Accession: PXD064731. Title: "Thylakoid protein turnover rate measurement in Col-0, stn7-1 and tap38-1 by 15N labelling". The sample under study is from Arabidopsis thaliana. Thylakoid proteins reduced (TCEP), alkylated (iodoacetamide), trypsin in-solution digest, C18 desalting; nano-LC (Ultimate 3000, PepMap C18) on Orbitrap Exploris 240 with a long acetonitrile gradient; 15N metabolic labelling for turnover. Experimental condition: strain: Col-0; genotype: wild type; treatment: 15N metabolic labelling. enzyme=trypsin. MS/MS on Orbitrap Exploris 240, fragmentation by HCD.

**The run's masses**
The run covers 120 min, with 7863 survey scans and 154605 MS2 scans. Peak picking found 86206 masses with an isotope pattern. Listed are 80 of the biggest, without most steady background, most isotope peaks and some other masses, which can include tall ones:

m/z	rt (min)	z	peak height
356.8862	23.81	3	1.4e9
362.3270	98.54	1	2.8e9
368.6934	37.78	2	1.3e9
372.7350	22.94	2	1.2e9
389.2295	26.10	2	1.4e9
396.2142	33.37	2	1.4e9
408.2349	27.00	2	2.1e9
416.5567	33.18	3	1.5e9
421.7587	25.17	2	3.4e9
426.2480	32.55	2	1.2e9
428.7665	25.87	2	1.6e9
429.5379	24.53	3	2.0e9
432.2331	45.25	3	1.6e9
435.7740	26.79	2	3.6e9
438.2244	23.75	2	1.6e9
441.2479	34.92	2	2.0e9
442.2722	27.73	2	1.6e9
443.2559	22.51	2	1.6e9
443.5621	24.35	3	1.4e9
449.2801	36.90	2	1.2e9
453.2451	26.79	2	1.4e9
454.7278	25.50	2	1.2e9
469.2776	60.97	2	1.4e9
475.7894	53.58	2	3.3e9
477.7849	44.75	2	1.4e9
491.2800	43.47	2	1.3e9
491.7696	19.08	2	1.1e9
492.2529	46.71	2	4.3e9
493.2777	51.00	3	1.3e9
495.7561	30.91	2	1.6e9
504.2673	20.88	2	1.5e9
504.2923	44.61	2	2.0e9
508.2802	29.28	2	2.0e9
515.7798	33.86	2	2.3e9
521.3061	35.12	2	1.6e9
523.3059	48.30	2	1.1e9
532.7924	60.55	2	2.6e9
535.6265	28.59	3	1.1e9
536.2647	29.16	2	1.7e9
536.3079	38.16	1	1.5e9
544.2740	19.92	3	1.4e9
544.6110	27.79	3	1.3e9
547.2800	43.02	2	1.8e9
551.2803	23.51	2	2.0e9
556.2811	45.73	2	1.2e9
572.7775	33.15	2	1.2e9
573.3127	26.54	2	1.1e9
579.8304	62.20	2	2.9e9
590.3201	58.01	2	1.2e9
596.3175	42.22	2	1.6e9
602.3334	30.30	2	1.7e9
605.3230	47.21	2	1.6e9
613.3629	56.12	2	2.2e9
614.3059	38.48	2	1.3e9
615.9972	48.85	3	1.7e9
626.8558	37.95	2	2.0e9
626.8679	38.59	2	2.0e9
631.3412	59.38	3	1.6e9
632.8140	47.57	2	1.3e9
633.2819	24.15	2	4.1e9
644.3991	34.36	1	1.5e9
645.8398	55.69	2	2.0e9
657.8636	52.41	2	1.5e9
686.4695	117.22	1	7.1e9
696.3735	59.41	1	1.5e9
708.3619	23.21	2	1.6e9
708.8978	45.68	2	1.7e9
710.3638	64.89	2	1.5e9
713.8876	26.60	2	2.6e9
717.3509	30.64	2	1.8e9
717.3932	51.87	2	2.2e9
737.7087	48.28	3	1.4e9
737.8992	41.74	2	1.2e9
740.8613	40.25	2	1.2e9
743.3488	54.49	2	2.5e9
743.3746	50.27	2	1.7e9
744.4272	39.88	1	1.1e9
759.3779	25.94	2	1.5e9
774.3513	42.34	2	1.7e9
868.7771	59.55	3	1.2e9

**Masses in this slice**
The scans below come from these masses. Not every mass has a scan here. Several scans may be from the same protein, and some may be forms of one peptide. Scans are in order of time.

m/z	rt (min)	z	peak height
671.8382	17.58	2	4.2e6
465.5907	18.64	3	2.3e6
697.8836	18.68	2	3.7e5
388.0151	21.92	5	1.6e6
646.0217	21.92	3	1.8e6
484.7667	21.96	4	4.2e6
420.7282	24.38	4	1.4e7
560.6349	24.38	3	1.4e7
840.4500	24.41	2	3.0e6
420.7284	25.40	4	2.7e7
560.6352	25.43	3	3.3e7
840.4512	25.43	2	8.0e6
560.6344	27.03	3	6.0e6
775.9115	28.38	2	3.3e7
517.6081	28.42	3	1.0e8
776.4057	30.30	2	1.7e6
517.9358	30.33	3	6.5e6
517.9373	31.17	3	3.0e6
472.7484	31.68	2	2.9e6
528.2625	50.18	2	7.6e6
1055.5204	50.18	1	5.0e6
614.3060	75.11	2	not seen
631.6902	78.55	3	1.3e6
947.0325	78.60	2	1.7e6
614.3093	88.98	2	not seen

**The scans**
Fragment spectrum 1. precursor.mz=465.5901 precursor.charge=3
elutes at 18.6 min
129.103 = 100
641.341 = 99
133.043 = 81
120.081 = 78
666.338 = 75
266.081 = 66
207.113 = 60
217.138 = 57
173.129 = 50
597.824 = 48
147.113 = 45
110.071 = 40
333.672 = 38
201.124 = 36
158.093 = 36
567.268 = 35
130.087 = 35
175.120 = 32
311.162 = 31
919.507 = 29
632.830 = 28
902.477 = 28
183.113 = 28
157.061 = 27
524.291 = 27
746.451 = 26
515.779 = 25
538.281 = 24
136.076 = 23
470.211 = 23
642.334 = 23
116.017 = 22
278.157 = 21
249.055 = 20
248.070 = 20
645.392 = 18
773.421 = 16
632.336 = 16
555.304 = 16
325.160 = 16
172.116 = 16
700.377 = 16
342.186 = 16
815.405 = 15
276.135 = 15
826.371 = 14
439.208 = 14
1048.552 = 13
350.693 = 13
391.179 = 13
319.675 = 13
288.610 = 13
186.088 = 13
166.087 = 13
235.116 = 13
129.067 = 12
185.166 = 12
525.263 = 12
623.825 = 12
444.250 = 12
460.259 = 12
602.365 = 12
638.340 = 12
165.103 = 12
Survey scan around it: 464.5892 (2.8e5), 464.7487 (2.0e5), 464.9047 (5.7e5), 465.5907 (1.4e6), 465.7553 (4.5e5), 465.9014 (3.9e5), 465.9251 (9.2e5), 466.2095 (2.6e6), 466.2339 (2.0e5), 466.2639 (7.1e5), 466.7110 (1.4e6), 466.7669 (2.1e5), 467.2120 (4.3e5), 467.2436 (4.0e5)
Assigned peaks:
147.113,y1+
919.507,y7+
460.259,y7++
524.291,y8++
597.824,y9++
641.341,y10++
201.124,b2+
129.103,y1-H2O+
130.087,y1-NH3+
515.779,y8-NH3++
632.336,y10-H2O++
632.830,y10-NH3++
183.113,b2-H2O+
173.129,a2+
120.081,imm F
136.076,imm Y
Candidates:
- LSFQNYRPNKK [0.99]

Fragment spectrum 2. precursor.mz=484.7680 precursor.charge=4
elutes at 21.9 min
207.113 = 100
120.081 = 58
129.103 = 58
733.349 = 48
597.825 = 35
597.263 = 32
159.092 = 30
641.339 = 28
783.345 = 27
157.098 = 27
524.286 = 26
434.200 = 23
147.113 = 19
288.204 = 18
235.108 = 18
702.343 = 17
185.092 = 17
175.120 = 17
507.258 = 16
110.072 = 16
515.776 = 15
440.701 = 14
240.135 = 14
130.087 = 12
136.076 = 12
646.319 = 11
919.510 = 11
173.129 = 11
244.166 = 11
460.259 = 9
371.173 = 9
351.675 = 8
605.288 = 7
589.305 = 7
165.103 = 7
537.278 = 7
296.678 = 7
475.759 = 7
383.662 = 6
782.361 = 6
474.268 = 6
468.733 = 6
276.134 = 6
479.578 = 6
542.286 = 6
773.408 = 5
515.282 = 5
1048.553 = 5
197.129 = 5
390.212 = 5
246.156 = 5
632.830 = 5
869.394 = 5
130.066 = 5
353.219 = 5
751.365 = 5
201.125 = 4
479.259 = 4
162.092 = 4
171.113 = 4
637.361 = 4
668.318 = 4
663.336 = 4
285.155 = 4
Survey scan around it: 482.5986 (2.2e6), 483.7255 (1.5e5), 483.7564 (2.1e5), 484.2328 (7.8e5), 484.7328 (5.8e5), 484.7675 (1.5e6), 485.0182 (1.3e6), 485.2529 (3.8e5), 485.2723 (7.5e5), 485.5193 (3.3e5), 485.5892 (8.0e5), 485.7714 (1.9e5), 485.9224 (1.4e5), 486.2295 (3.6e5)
Against scan 1, the neutral mass is about 541.29 Da heavier. The peaks in common include scan 1's y1+, y7+, y7++, y8++, y9++ and y10++.
Assigned peaks:
147.113,y1+
919.510,y7+
460.259,y7++
524.286,y8++
597.825,y9++
641.339,y10++
542.286,b5+
129.103,y1-H2O+
130.087,y1-NH3+
515.776,y8-NH3++
589.305,y9-NH3++
632.830,y10-NH3++
240.135,b2-H2O+
353.219,b3-H2O+
637.361,b6-H2O+
285.155,int. IGN
120.081,imm F
136.076,imm Y
Candidates:
- EKIGNLSFQNYRPNKK [0.90]

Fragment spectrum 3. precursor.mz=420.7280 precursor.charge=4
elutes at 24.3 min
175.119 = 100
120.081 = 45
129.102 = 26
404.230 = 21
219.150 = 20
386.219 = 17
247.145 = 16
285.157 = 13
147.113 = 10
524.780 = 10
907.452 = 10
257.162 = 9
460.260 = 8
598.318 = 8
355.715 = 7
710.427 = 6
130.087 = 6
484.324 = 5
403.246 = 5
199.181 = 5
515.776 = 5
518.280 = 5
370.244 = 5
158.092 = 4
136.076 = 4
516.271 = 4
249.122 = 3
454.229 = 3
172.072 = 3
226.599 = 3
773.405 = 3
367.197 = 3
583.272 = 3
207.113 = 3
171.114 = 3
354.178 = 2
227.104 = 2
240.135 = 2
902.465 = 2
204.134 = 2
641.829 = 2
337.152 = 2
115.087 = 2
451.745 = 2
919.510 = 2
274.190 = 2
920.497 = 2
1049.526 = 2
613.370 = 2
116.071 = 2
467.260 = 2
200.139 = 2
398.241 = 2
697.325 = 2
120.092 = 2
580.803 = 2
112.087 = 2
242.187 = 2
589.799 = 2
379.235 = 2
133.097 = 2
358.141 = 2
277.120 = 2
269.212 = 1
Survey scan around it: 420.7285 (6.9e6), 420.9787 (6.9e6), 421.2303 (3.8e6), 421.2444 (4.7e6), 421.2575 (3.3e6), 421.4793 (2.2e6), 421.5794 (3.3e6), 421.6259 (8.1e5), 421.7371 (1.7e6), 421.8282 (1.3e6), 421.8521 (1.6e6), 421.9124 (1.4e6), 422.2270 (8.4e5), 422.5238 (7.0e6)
Against scan 2, this peptide measures about 256.16 Da lighter. Recurring here: scan 2's y1+, y7+ and y7++.
Assigned peaks:
147.113,y1+
403.246,y6++
919.510,y7+
460.260,y7++
524.780,y8++
598.318,y9++
641.829,y10++
171.114,b2+
285.157,b3+
398.241,b4+
129.102,y1-H2O+
130.087,y1-NH3+
451.745,y7-NH3++
516.271,y8-NH3++
589.799,y9-NH3++
467.260,b5-H2O+
257.162,a3+
370.244,a4+
112.087,imm R-NH3
120.081,imm F
136.076,imm Y
Candidates:
- IGNLSFQ(deam)NYRPNKK [0.90]
- IGNLSFQN(deam)YRPNKK [0.05]
The peaks do not settle the modification site.

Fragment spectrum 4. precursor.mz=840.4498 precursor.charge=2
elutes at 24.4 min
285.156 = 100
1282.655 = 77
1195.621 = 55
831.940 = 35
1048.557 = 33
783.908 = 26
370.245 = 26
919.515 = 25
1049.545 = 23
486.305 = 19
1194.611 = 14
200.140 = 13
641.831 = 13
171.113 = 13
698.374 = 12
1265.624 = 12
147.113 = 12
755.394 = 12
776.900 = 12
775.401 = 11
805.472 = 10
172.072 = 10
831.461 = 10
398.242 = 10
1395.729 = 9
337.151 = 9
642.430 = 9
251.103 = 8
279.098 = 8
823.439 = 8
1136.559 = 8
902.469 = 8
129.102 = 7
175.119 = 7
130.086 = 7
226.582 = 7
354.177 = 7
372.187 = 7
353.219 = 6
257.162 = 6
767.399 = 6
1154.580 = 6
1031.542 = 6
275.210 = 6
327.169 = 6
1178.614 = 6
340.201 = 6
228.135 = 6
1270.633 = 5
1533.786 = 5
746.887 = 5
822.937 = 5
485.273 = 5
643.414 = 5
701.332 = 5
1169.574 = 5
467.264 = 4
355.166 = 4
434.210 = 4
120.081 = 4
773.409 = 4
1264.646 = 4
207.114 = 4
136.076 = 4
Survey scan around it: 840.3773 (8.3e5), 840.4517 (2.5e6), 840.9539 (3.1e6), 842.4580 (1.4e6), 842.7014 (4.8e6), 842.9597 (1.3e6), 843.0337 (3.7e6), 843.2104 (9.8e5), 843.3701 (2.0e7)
Same neutral mass as scan 3, at another charge and at about the same time. Shared peaks include scan 3's b2+, b3+, b4+, y1+, y7+ and y10++.
Assigned peaks:
147.113,y1+
275.210,y2+
486.305,y4+
805.472,y6+
919.515,y7+
1048.557,y8+
1195.621,y9+
1282.655,y10+
641.831,y10++
1395.729,y11+
698.374,y11++
755.394,y12++
783.908,y13++
171.113,b2+
285.156,b3+
398.242,b4+
485.273,b5+
1533.786,b13+
767.399,b13++
129.102,y1-H2O+
130.086,y1-NH3+
1264.646,y10-H2O+
1265.624,y10-NH3+
746.887,y12-NH3++
775.401,y13-NH3++
467.264,b5-H2O+
257.162,a3+
370.245,a4+
831.940,p-NH3++
172.072,int. GN
200.140,int. NL-CO
228.135,int. NL
340.201,int. PNK
372.187,int. GNLS
120.081,imm F
136.076,imm Y
Candidates:
- IGNLSFQ(deam)NYRPNKK [0.95]

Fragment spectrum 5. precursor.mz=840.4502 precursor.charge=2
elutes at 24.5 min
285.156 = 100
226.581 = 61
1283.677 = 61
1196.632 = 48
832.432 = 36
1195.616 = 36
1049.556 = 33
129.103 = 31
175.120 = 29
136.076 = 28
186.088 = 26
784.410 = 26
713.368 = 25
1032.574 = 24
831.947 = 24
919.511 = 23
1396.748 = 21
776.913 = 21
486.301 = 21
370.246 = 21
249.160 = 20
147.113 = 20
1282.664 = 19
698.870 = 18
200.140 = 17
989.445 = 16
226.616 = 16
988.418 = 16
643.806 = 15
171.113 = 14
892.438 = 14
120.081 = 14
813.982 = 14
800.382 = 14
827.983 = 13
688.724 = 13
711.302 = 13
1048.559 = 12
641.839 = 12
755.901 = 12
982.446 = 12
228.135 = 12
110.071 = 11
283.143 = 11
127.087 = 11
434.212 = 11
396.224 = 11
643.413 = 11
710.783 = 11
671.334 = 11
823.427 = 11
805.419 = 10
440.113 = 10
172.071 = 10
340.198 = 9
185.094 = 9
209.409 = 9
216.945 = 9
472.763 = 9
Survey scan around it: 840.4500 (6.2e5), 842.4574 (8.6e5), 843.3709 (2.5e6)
The same precursor as scan 4 and at about the same time. Recurring here: scan 4's b3+, y1+, y4+, y7+, y8+, y9+, y10+ and y10++.
Assigned peaks:
147.113,y1+
486.301,y4+
919.511,y7+
1048.559,y8+
1195.616,y9+
1282.664,y10+
641.839,y10++
171.113,b2+
285.156,b3+
129.103,y1-H2O+
831.947,p-NH3++
340.198,int. PNK
120.081,imm F
136.076,imm Y
Candidates:
- IGNLSFQ(deam)NYRPNKK [0.98]

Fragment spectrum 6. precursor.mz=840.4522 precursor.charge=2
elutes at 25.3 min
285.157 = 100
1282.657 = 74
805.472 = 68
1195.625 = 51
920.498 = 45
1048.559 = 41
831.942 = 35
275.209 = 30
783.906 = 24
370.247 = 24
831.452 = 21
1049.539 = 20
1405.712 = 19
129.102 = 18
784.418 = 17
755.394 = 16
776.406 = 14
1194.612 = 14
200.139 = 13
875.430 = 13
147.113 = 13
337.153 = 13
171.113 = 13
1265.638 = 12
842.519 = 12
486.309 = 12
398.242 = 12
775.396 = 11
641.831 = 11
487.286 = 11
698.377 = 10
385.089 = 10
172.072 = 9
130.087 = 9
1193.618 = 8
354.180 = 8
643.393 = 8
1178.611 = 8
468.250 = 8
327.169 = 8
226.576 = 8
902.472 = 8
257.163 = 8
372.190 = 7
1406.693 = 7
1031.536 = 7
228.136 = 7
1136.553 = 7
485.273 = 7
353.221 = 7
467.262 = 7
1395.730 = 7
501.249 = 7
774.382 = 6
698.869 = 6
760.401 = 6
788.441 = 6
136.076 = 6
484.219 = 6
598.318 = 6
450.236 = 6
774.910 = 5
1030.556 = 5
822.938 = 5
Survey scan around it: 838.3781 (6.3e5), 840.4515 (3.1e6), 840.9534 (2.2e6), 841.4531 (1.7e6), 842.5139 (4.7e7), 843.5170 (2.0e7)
The same precursor as scan 5. A modification may sit on another residue here, which would move the fragments between the two sites. Recurring here: scan 5's b2+, b3+, y1+, y4+, y8+, y9+, y10+ and y10++.
Assigned peaks:
147.113,y1+
275.209,y2+
486.309,y4+
805.472,y6+
920.498,y7+
1048.559,y8+
1195.625,y9+
598.318,y9++
1282.657,y10+
641.831,y10++
1395.730,y11+
698.377,y11++
755.394,y12++
783.906,y13++
171.113,b2+
285.157,b3+
398.242,b4+
485.273,b5+
760.401,b7+
875.430,b8+
129.102,y1-H2O+
130.087,y1-NH3+
788.441,y6-NH3+
1031.536,y8-NH3+
1178.611,y9-NH3+
1265.638,y10-NH3+
774.910,y13-H2O++
775.396,y13-NH3++
467.262,b5-H2O+
468.250,b5-NH3+
257.163,a3+
370.247,a4+
831.452,p-H2O++
831.942,p-NH3++
172.072,int. GN
200.139,int. NL-CO
228.136,int. NL
372.190,int. GNLS
136.076,imm Y
Candidates:
- IGNLSFQN(deam)YRPNKK [0.95]

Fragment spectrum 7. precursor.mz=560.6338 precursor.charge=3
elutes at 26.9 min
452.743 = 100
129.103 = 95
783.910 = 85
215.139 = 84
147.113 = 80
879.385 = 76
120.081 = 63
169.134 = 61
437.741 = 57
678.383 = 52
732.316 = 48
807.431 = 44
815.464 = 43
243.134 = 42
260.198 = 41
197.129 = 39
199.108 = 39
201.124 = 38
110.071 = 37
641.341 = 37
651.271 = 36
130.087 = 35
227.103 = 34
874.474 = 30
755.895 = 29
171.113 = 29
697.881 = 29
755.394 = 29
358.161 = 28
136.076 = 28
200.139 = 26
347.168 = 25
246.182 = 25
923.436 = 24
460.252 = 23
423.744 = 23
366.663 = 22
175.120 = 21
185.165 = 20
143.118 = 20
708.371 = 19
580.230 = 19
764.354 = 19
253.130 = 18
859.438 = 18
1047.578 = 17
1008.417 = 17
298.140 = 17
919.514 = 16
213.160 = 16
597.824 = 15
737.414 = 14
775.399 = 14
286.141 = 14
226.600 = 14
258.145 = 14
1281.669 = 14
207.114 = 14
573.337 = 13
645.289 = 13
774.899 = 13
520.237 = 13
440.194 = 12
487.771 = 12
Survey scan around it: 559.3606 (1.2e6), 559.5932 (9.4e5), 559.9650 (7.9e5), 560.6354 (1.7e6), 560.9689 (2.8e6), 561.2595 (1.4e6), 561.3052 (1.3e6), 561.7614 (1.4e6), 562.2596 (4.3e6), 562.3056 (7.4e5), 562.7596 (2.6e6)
The same neutral mass as scan 3, at another charge, but 3 min later. A modification may sit on another residue here, which would move the fragments between the two sites. Recurring here: that scan's b2+, y1+ and y7+.
Assigned peaks:
147.113,y1+
919.514,y7+
1047.578,y8+
597.824,y9++
1281.669,y10+
641.341,y10++
697.881,y11++
755.394,y12++
783.910,y13++
171.113,b2+
286.141,b3+
129.103,y1-H2O+
130.087,y1-NH3+
774.899,y13-H2O++
775.399,y13-NH3++
143.118,a2+
258.145,a3+
120.081,imm F
136.076,imm Y
755.895,y12++ iso1
Candidates:
- IGN(deam)LSFQNYRPNKK [0.99]

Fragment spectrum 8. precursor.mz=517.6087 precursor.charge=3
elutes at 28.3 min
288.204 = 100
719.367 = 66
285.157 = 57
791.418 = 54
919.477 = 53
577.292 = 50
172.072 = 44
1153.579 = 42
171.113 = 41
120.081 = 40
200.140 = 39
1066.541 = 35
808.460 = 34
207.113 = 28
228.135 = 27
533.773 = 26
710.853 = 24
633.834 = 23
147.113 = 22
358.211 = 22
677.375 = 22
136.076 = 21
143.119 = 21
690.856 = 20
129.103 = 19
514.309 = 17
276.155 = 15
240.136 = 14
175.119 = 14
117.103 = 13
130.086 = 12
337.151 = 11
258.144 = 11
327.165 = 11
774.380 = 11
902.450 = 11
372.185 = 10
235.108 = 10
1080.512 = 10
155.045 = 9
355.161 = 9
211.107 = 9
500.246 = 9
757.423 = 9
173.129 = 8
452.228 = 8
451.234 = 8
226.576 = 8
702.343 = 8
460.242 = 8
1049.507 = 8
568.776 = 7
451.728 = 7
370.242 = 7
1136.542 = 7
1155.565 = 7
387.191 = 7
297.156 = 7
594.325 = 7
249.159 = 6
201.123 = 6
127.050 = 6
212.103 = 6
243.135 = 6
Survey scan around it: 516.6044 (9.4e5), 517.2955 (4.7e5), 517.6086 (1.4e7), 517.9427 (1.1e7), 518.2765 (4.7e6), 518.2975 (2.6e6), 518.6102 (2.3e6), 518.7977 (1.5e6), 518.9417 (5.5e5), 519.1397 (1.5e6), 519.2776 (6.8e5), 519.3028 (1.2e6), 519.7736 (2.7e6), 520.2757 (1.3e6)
Compared with scan 7, the neutral mass is about 129.08 Da lighter. Recurring here: that scan's b2+ and y1+. Shifted by that mass, divided by the ion's charge: scan 7's y12++ to 690.856 (y11++ here), y13++ to 719.367 (y12++ here).
Assigned peaks:
147.113,y1+
358.211,y3+
514.309,y4+
677.375,y5+
791.418,y6+
919.477,y7+
460.242,y7++
1066.541,y8+
533.773,y8++
1153.579,y9+
577.292,y9++
633.834,y10++
690.856,y11++
719.367,y12++
171.113,b2+
285.157,b3+
129.103,y1-H2O+
130.086,y1-NH3+
902.450,y7-NH3+
451.728,y7-NH3++
1136.542,y9-NH3+
568.776,y9-NH3++
710.853,y12-NH3++
143.119,a2+
172.072,int. GN
173.129,int. LS-CO
200.140,int. NL-CO
201.123,int. LS
207.113,int. SF-CO
212.103,int. PN
228.135,int. NL
235.108,int. SF
120.081,imm F
136.076,imm Y
452.228,y7-NH3++ iso1
Candidates:
- IGNLSFQNYRPNK [0.99]

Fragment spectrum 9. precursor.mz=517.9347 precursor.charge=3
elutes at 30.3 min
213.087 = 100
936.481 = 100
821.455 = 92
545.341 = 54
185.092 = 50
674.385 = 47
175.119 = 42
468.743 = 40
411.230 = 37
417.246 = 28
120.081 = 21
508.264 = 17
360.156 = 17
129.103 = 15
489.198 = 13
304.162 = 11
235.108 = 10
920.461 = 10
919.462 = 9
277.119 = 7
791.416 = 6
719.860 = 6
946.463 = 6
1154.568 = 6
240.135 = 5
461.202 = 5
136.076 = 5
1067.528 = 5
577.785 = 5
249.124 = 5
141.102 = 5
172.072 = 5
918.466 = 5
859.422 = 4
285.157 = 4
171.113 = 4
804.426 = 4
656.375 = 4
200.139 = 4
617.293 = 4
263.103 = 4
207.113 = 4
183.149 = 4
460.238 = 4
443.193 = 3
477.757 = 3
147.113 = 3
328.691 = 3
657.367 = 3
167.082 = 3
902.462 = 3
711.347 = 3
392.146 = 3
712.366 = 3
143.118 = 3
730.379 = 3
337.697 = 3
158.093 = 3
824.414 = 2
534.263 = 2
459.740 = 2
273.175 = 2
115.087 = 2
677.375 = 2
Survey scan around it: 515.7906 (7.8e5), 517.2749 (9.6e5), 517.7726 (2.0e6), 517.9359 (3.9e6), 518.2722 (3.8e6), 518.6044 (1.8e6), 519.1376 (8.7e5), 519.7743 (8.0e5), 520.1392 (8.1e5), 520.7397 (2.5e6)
Compared with scan 8, the neutral mass is about 0.98 Da heavier. The peaks in common include that scan's b2+, b3+, y1+, y5+ and y6+. Moved by the same mass, divided by the ion's charge: that scan's y7+ to 920.461, y8+ to 1067.528, y8++ to 534.263, y9+ to 1154.568, y9++ to 577.785.
Assigned peaks:
147.113,y1+
677.375,y5+
791.416,y6+
920.461,y7+
1067.528,y8+
534.263,y8++
1154.568,y9+
577.785,y9++
719.860,y12++
171.113,b2+
285.157,b3+
129.103,y1-H2O+
711.347,y12-NH3++
143.118,a2+
120.081,imm F
136.076,imm Y
Candidates:
- IGNLSFQ(deam)NYRPNK [0.85]

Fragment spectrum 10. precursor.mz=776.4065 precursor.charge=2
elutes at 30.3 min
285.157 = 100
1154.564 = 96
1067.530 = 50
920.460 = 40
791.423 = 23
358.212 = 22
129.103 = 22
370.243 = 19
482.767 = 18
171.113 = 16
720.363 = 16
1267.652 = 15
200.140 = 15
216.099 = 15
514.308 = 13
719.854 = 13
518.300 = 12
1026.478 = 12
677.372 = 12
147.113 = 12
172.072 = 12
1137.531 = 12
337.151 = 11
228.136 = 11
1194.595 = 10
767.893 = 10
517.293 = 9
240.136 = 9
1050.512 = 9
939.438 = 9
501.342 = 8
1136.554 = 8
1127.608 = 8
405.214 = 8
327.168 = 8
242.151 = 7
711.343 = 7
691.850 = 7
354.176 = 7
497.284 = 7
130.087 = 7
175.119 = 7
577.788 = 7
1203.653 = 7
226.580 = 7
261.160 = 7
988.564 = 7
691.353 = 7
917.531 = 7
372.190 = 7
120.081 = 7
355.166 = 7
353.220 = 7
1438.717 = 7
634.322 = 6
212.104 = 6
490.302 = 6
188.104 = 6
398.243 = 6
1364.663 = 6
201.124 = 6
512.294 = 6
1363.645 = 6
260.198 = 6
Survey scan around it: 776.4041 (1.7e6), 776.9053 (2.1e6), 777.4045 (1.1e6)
The same neutral mass as scan 9, at another charge and at about the same time. The peaks in common include scan 9's y1+, y5+, y6+, y7+, y8+, y9+, y9++ and y12++.
Assigned peaks:
147.113,y1+
261.160,y2+
358.212,y3+
514.308,y4+
677.372,y5+
791.423,y6+
920.460,y7+
1067.530,y8+
1154.564,y9+
577.788,y9++
1267.652,y10+
634.322,y10++
691.353,y11++
1438.717,y12+
719.854,y12++
171.113,b2+
285.157,b3+
398.243,b4+
1194.595,b10+
129.103,y1-H2O+
130.087,y1-NH3+
497.284,y4-NH3+
1050.512,y8-NH3+
1136.554,y9-H2O+
1137.531,y9-NH3+
1364.663,y11-NH3+
711.343,y12-NH3++
370.243,a4+
767.893,p-NH3++
172.072,int. GN
200.140,int. NL-CO
201.124,int. LS
212.104,int. PN
228.136,int. NL
372.190,int. GNLS
120.081,imm F
691.850,y11++ iso1
Candidates:
- IGNLSFQ(deam)NYRPNK [0.99]

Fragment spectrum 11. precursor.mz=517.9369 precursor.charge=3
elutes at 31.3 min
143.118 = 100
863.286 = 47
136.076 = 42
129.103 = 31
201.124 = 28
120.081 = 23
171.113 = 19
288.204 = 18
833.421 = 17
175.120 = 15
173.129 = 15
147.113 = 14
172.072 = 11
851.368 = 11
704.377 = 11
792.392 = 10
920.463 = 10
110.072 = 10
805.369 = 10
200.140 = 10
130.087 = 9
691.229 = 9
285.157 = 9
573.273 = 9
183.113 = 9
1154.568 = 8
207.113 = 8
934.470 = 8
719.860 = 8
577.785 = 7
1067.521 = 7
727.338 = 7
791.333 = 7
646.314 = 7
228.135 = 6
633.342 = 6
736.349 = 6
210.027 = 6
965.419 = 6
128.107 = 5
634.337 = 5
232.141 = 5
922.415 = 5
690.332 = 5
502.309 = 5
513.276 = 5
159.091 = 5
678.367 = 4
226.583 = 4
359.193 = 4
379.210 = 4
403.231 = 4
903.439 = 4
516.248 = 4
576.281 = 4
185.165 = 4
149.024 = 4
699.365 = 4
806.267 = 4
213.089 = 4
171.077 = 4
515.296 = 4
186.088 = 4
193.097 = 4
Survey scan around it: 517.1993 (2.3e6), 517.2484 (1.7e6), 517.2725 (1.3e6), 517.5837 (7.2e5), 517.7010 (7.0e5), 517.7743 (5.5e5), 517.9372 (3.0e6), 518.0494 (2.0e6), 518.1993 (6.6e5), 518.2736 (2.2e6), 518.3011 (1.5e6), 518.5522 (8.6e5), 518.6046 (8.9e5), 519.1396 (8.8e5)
Same precursor as scan 9. A modification may sit on another residue here, which would move the fragments between the two sites. Shared peaks include that scan's b2+, b3+, y1+, y7+, y8+, y9+, y9++ and y12++.
Assigned peaks:
147.113,y1+
359.193,y3+
515.296,y4+
678.367,y5+
920.463,y7+
1067.521,y8+
1154.568,y9+
577.785,y9++
719.860,y12++
171.113,b2+
285.157,b3+
129.103,y1-H2O+
130.087,y1-NH3+
903.439,y7-NH3+
143.118,a2+
172.072,int. GN
173.129,int. LS-CO
183.113,int. LS-H2O
200.140,int. NL-CO
201.124,int. LS
213.089,int. PN(deam)
228.135,int. NL
120.081,imm F
136.076,imm Y
Candidates:
- IGNLSFQNYRPN(deam)K [0.98]

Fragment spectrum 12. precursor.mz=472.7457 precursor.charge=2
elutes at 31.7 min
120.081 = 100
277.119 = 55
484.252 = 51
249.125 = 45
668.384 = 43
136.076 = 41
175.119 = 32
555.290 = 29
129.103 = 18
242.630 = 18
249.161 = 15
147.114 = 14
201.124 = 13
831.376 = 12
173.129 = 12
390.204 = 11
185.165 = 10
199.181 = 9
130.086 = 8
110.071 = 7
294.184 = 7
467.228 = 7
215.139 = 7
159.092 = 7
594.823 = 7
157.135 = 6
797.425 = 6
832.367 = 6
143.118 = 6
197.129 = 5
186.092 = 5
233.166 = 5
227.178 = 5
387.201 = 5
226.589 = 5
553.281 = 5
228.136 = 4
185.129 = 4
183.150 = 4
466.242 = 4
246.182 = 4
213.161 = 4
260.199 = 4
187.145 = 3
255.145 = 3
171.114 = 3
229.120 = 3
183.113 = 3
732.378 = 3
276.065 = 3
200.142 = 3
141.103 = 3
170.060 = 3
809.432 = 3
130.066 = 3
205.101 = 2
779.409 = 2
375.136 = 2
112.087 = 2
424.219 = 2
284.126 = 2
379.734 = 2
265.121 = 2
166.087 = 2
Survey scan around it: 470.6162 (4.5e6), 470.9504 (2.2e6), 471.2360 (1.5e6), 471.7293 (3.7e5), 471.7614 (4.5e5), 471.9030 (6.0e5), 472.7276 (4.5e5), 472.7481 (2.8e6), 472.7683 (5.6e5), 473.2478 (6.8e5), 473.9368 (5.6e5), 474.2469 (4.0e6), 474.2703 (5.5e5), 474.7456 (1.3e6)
Assigned peaks:
175.119,y1+
387.201,y3+
484.252,y4+
242.630,y4++
555.290,y5+
797.425,y7+
277.119,b2+
390.204,b3+
466.242,y4-H2O+
467.228,y4-NH3+
779.409,y7-H2O+
249.125,a2+
157.135,int. LA-CO
185.129,int. LA
112.087,imm R-NH3
120.081,imm F
Candidates:
- FELAPPDR [0.99]

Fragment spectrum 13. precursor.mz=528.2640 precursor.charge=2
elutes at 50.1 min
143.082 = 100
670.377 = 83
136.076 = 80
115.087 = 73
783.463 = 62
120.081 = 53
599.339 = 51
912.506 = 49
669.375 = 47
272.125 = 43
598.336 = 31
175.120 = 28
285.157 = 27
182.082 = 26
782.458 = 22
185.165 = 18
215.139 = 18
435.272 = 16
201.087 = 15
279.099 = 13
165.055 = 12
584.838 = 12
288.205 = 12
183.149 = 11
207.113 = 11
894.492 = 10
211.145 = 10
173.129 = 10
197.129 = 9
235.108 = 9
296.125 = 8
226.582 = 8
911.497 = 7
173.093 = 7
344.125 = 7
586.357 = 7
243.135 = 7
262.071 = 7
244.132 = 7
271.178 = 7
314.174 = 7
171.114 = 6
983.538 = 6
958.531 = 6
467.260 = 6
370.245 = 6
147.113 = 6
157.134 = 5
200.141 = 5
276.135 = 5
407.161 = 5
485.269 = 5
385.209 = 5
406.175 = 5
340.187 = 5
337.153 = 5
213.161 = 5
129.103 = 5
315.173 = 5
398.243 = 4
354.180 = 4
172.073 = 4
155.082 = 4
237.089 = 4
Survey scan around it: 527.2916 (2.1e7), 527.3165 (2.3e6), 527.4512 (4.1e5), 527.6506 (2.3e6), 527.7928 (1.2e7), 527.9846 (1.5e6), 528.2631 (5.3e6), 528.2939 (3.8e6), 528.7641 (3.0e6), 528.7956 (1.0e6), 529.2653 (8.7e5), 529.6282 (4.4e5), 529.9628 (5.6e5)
Relative to scan 8, this peptide measures about 495.29 Da lighter. The peaks in common include that scan's b2+ and b3+. Moved by the same mass: that scan's y5+ to 182.082 (y1+ here), y6+ to 296.125 (y2+ here).
Assigned peaks:
182.082,y1+
296.125,y2+
171.114,b2+
285.157,b3+
398.243,b4+
485.269,b5+
279.099,y2-NH3+
406.175,y3-H2O+
407.161,y3-NH3+
467.260,b5-H2O+
370.245,a4+
120.081,imm F
136.076,imm Y
Candidates:
- IGNLSFQNY [0.90]

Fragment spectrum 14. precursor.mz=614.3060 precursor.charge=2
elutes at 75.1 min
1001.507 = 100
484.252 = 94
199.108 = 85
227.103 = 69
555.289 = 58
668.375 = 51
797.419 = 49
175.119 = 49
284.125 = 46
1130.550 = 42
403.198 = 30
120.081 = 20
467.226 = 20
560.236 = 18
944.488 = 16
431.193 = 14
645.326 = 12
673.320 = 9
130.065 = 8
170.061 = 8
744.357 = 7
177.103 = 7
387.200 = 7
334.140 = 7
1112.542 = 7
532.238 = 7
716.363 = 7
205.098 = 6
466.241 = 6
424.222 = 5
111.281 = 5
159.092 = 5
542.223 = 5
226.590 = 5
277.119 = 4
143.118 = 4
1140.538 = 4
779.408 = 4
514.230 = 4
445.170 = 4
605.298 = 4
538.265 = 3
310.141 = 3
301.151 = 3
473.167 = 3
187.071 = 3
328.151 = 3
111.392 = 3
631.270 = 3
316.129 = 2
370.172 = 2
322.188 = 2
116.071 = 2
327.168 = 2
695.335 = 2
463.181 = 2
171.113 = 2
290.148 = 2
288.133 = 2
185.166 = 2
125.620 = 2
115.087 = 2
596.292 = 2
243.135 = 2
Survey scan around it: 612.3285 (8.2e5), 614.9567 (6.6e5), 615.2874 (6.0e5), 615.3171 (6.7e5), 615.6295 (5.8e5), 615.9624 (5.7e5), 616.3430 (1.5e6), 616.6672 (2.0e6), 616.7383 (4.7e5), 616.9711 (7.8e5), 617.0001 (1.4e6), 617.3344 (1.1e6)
Relative to scan 12, the neutral mass is about 283.12 Da heavier. The peaks in common include that scan's y1+, y3+, y4+, y5+ and y7+. Moved by the same mass: scan 12's b2+ to 560.236 (b5+ here), b3+ to 673.320 (b6+ here).
Assigned peaks:
175.119,y1+
290.148,y2+
387.200,y3+
484.252,y4+
555.289,y5+
668.375,y6+
797.419,y7+
944.488,y8+
1001.507,y9+
1130.550,y10+
227.103,b2+
284.125,b3+
431.193,b4+
560.236,b5+
673.320,b6+
744.357,b7+
370.172,y3-NH3+
466.241,y4-H2O+
467.226,y4-NH3+
538.265,y5-NH3+
779.408,y7-H2O+
1112.542,y10-H2O+
542.223,b5-H2O+
199.108,a2+
403.198,a4+
532.238,a5+
645.326,a6+
716.363,a7+
605.298,p-H2O++
177.103,int. GF-CO
187.071,int. EG
205.098,int. GF
243.135,int. EL
277.119,int. FE
310.141,int. PPD
316.129,int. EGF-H2O
334.140,int. EGF
463.181,int. EGFE
120.081,imm F
Candidates:
- PEGFELAPPDR [0.99]

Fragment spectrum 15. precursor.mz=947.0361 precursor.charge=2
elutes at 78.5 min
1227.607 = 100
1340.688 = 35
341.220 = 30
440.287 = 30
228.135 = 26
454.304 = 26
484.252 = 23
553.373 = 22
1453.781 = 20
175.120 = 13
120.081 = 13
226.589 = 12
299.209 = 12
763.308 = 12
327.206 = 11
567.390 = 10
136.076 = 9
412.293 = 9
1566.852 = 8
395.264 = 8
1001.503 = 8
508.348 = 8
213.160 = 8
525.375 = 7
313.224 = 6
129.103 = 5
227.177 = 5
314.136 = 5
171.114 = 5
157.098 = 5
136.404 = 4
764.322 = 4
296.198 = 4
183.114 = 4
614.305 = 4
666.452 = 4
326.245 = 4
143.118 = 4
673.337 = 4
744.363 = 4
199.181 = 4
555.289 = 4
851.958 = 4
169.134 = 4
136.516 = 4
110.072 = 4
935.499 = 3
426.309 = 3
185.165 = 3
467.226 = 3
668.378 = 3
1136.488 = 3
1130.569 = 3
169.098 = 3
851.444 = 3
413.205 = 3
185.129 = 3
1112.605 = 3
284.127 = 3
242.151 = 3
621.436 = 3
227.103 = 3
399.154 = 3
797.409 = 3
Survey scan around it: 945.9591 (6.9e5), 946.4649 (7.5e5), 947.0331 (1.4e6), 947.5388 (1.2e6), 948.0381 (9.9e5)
Against scan 14, this peptide measures about 665.46 Da heavier. Recurring here: that scan's y1+, y4+, y5+, y6+, y7+, y9+ and y10+.
Assigned peaks:
175.120,y1+
484.252,y4+
555.289,y5+
668.378,y6+
797.409,y7+
1001.503,y9+
1130.569,y10+
1227.607,y11+
614.305,y11++
1340.688,y12+
1453.781,y13+
1566.852,y14+
157.098,b2+
228.135,b3+
327.206,b4+
440.287,b5+
553.373,b6+
666.452,b7+
467.226,y4-NH3+
129.103,a2+
299.209,a4+
412.293,a5+
525.375,a6+
143.118,int. AV-CO
169.098,int. AP
171.114,int. AV
185.129,int. LA
185.165,int. VL-CO
199.181,int. LI-CO
213.160,int. VL
227.103,int. PE
227.177,int. LI
284.127,int. PEG
326.245,int. VLI
341.220,int. GAVL
120.081,imm F
Candidates:
- VGAVLILPEGFELAPPDR [0.99]

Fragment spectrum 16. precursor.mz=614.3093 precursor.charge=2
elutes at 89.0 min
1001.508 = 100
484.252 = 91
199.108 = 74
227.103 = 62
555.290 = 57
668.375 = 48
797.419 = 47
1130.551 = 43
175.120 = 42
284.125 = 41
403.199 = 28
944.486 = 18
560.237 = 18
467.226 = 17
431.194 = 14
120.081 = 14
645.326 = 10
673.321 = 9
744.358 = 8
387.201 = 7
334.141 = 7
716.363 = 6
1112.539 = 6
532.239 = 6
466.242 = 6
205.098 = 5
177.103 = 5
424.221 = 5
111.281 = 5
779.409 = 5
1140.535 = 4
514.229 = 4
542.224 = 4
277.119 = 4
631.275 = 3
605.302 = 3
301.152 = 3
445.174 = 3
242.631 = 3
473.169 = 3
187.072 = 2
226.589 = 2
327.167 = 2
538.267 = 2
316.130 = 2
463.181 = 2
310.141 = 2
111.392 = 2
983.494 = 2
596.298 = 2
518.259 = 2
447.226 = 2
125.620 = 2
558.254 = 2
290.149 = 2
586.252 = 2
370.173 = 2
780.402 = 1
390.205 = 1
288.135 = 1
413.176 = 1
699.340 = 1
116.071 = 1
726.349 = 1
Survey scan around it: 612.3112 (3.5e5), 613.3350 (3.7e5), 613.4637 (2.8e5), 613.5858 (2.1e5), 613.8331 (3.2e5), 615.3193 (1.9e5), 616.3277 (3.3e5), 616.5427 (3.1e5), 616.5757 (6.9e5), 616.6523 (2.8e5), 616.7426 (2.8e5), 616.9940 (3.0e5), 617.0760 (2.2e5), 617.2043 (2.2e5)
The same precursor as scan 14, but 14 min later. The peaks in common include scan 14's y3+, y4+, y5+, y6+, y7+, y8+, y9+ and y10+.
Assigned peaks:
175.120,y1+
290.149,y2+
387.201,y3+
484.252,y4+
555.290,y5+
668.375,y6+
797.419,y7+
944.486,y8+
1001.508,y9+
1130.551,y10+
227.103,b2+
284.125,b3+
431.194,b4+
560.237,b5+
673.321,b6+
744.358,b7+
370.173,y3-NH3+
466.242,y4-H2O+
467.226,y4-NH3+
538.267,y5-NH3+
779.409,y7-H2O+
390.205,y7-H2O++
983.494,y9-H2O+
1112.539,y10-H2O+
542.224,b5-H2O+
726.349,b7-H2O+
199.108,a2+
403.199,a4+
532.239,a5+
645.326,a6+
716.363,a7+
605.302,p-H2O++
177.103,int. GF-CO
187.072,int. EG
205.098,int. GF
277.119,int. FE
310.141,int. PPD
316.130,int. EGF-H2O
334.141,int. EGF
447.226,int. GFEL
463.181,int. EGFE
120.081,imm F
Candidates:
- PEGFELAPPDR [0.99]

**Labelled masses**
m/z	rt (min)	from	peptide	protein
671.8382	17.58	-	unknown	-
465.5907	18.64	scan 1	LSFQNYRPNKK	petA
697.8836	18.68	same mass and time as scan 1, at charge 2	LSFQNYRPNKK	petA
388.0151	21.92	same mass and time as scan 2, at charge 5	EKIGNLSFQNYRPNKK	petA
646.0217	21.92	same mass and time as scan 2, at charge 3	EKIGNLSFQNYRPNKK	petA
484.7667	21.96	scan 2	EKIGNLSFQNYRPNKK	petA
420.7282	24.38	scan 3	IGNLSFQ(deam)NYRPNKK (site uncertain)	petA
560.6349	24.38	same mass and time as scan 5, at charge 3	IGNLSFQ(deam)NYRPNKK	petA
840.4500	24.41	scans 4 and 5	IGNLSFQ(deam)NYRPNKK	petA
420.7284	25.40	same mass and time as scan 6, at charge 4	IGNLSFQN(deam)YRPNKK	petA
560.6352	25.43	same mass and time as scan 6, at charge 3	IGNLSFQN(deam)YRPNKK	petA
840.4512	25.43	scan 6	IGNLSFQN(deam)YRPNKK	petA
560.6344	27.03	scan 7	IGN(deam)LSFQNYRPNKK	petA
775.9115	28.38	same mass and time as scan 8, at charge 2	IGNLSFQNYRPNK	petA
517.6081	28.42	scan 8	IGNLSFQNYRPNK	petA
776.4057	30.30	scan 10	IGNLSFQ(deam)NYRPNK	petA
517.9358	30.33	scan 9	IGNLSFQ(deam)NYRPNK	petA
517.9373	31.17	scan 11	IGNLSFQNYRPN(deam)K	petA
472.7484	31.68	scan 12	FELAPPDR	petA
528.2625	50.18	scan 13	IGNLSFQNY	petA
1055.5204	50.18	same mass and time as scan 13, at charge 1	IGNLSFQNY	petA
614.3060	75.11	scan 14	PEGFELAPPDR	petA
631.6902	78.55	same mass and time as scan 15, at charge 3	VGAVLILPEGFELAPPDR	petA
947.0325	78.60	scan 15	VGAVLILPEGFELAPPDR	petA
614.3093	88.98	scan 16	PEGFELAPPDR	petA

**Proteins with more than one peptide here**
- Scans 1, 2, 3, 4, 5, 6, 7, 8, 9, 10, 11, 12, 13, 14, 15 and 16: 8 peptides of Cytochrome f (petA, P56771). These scans cover residues 106-123 and 130-145 of its 320 residues.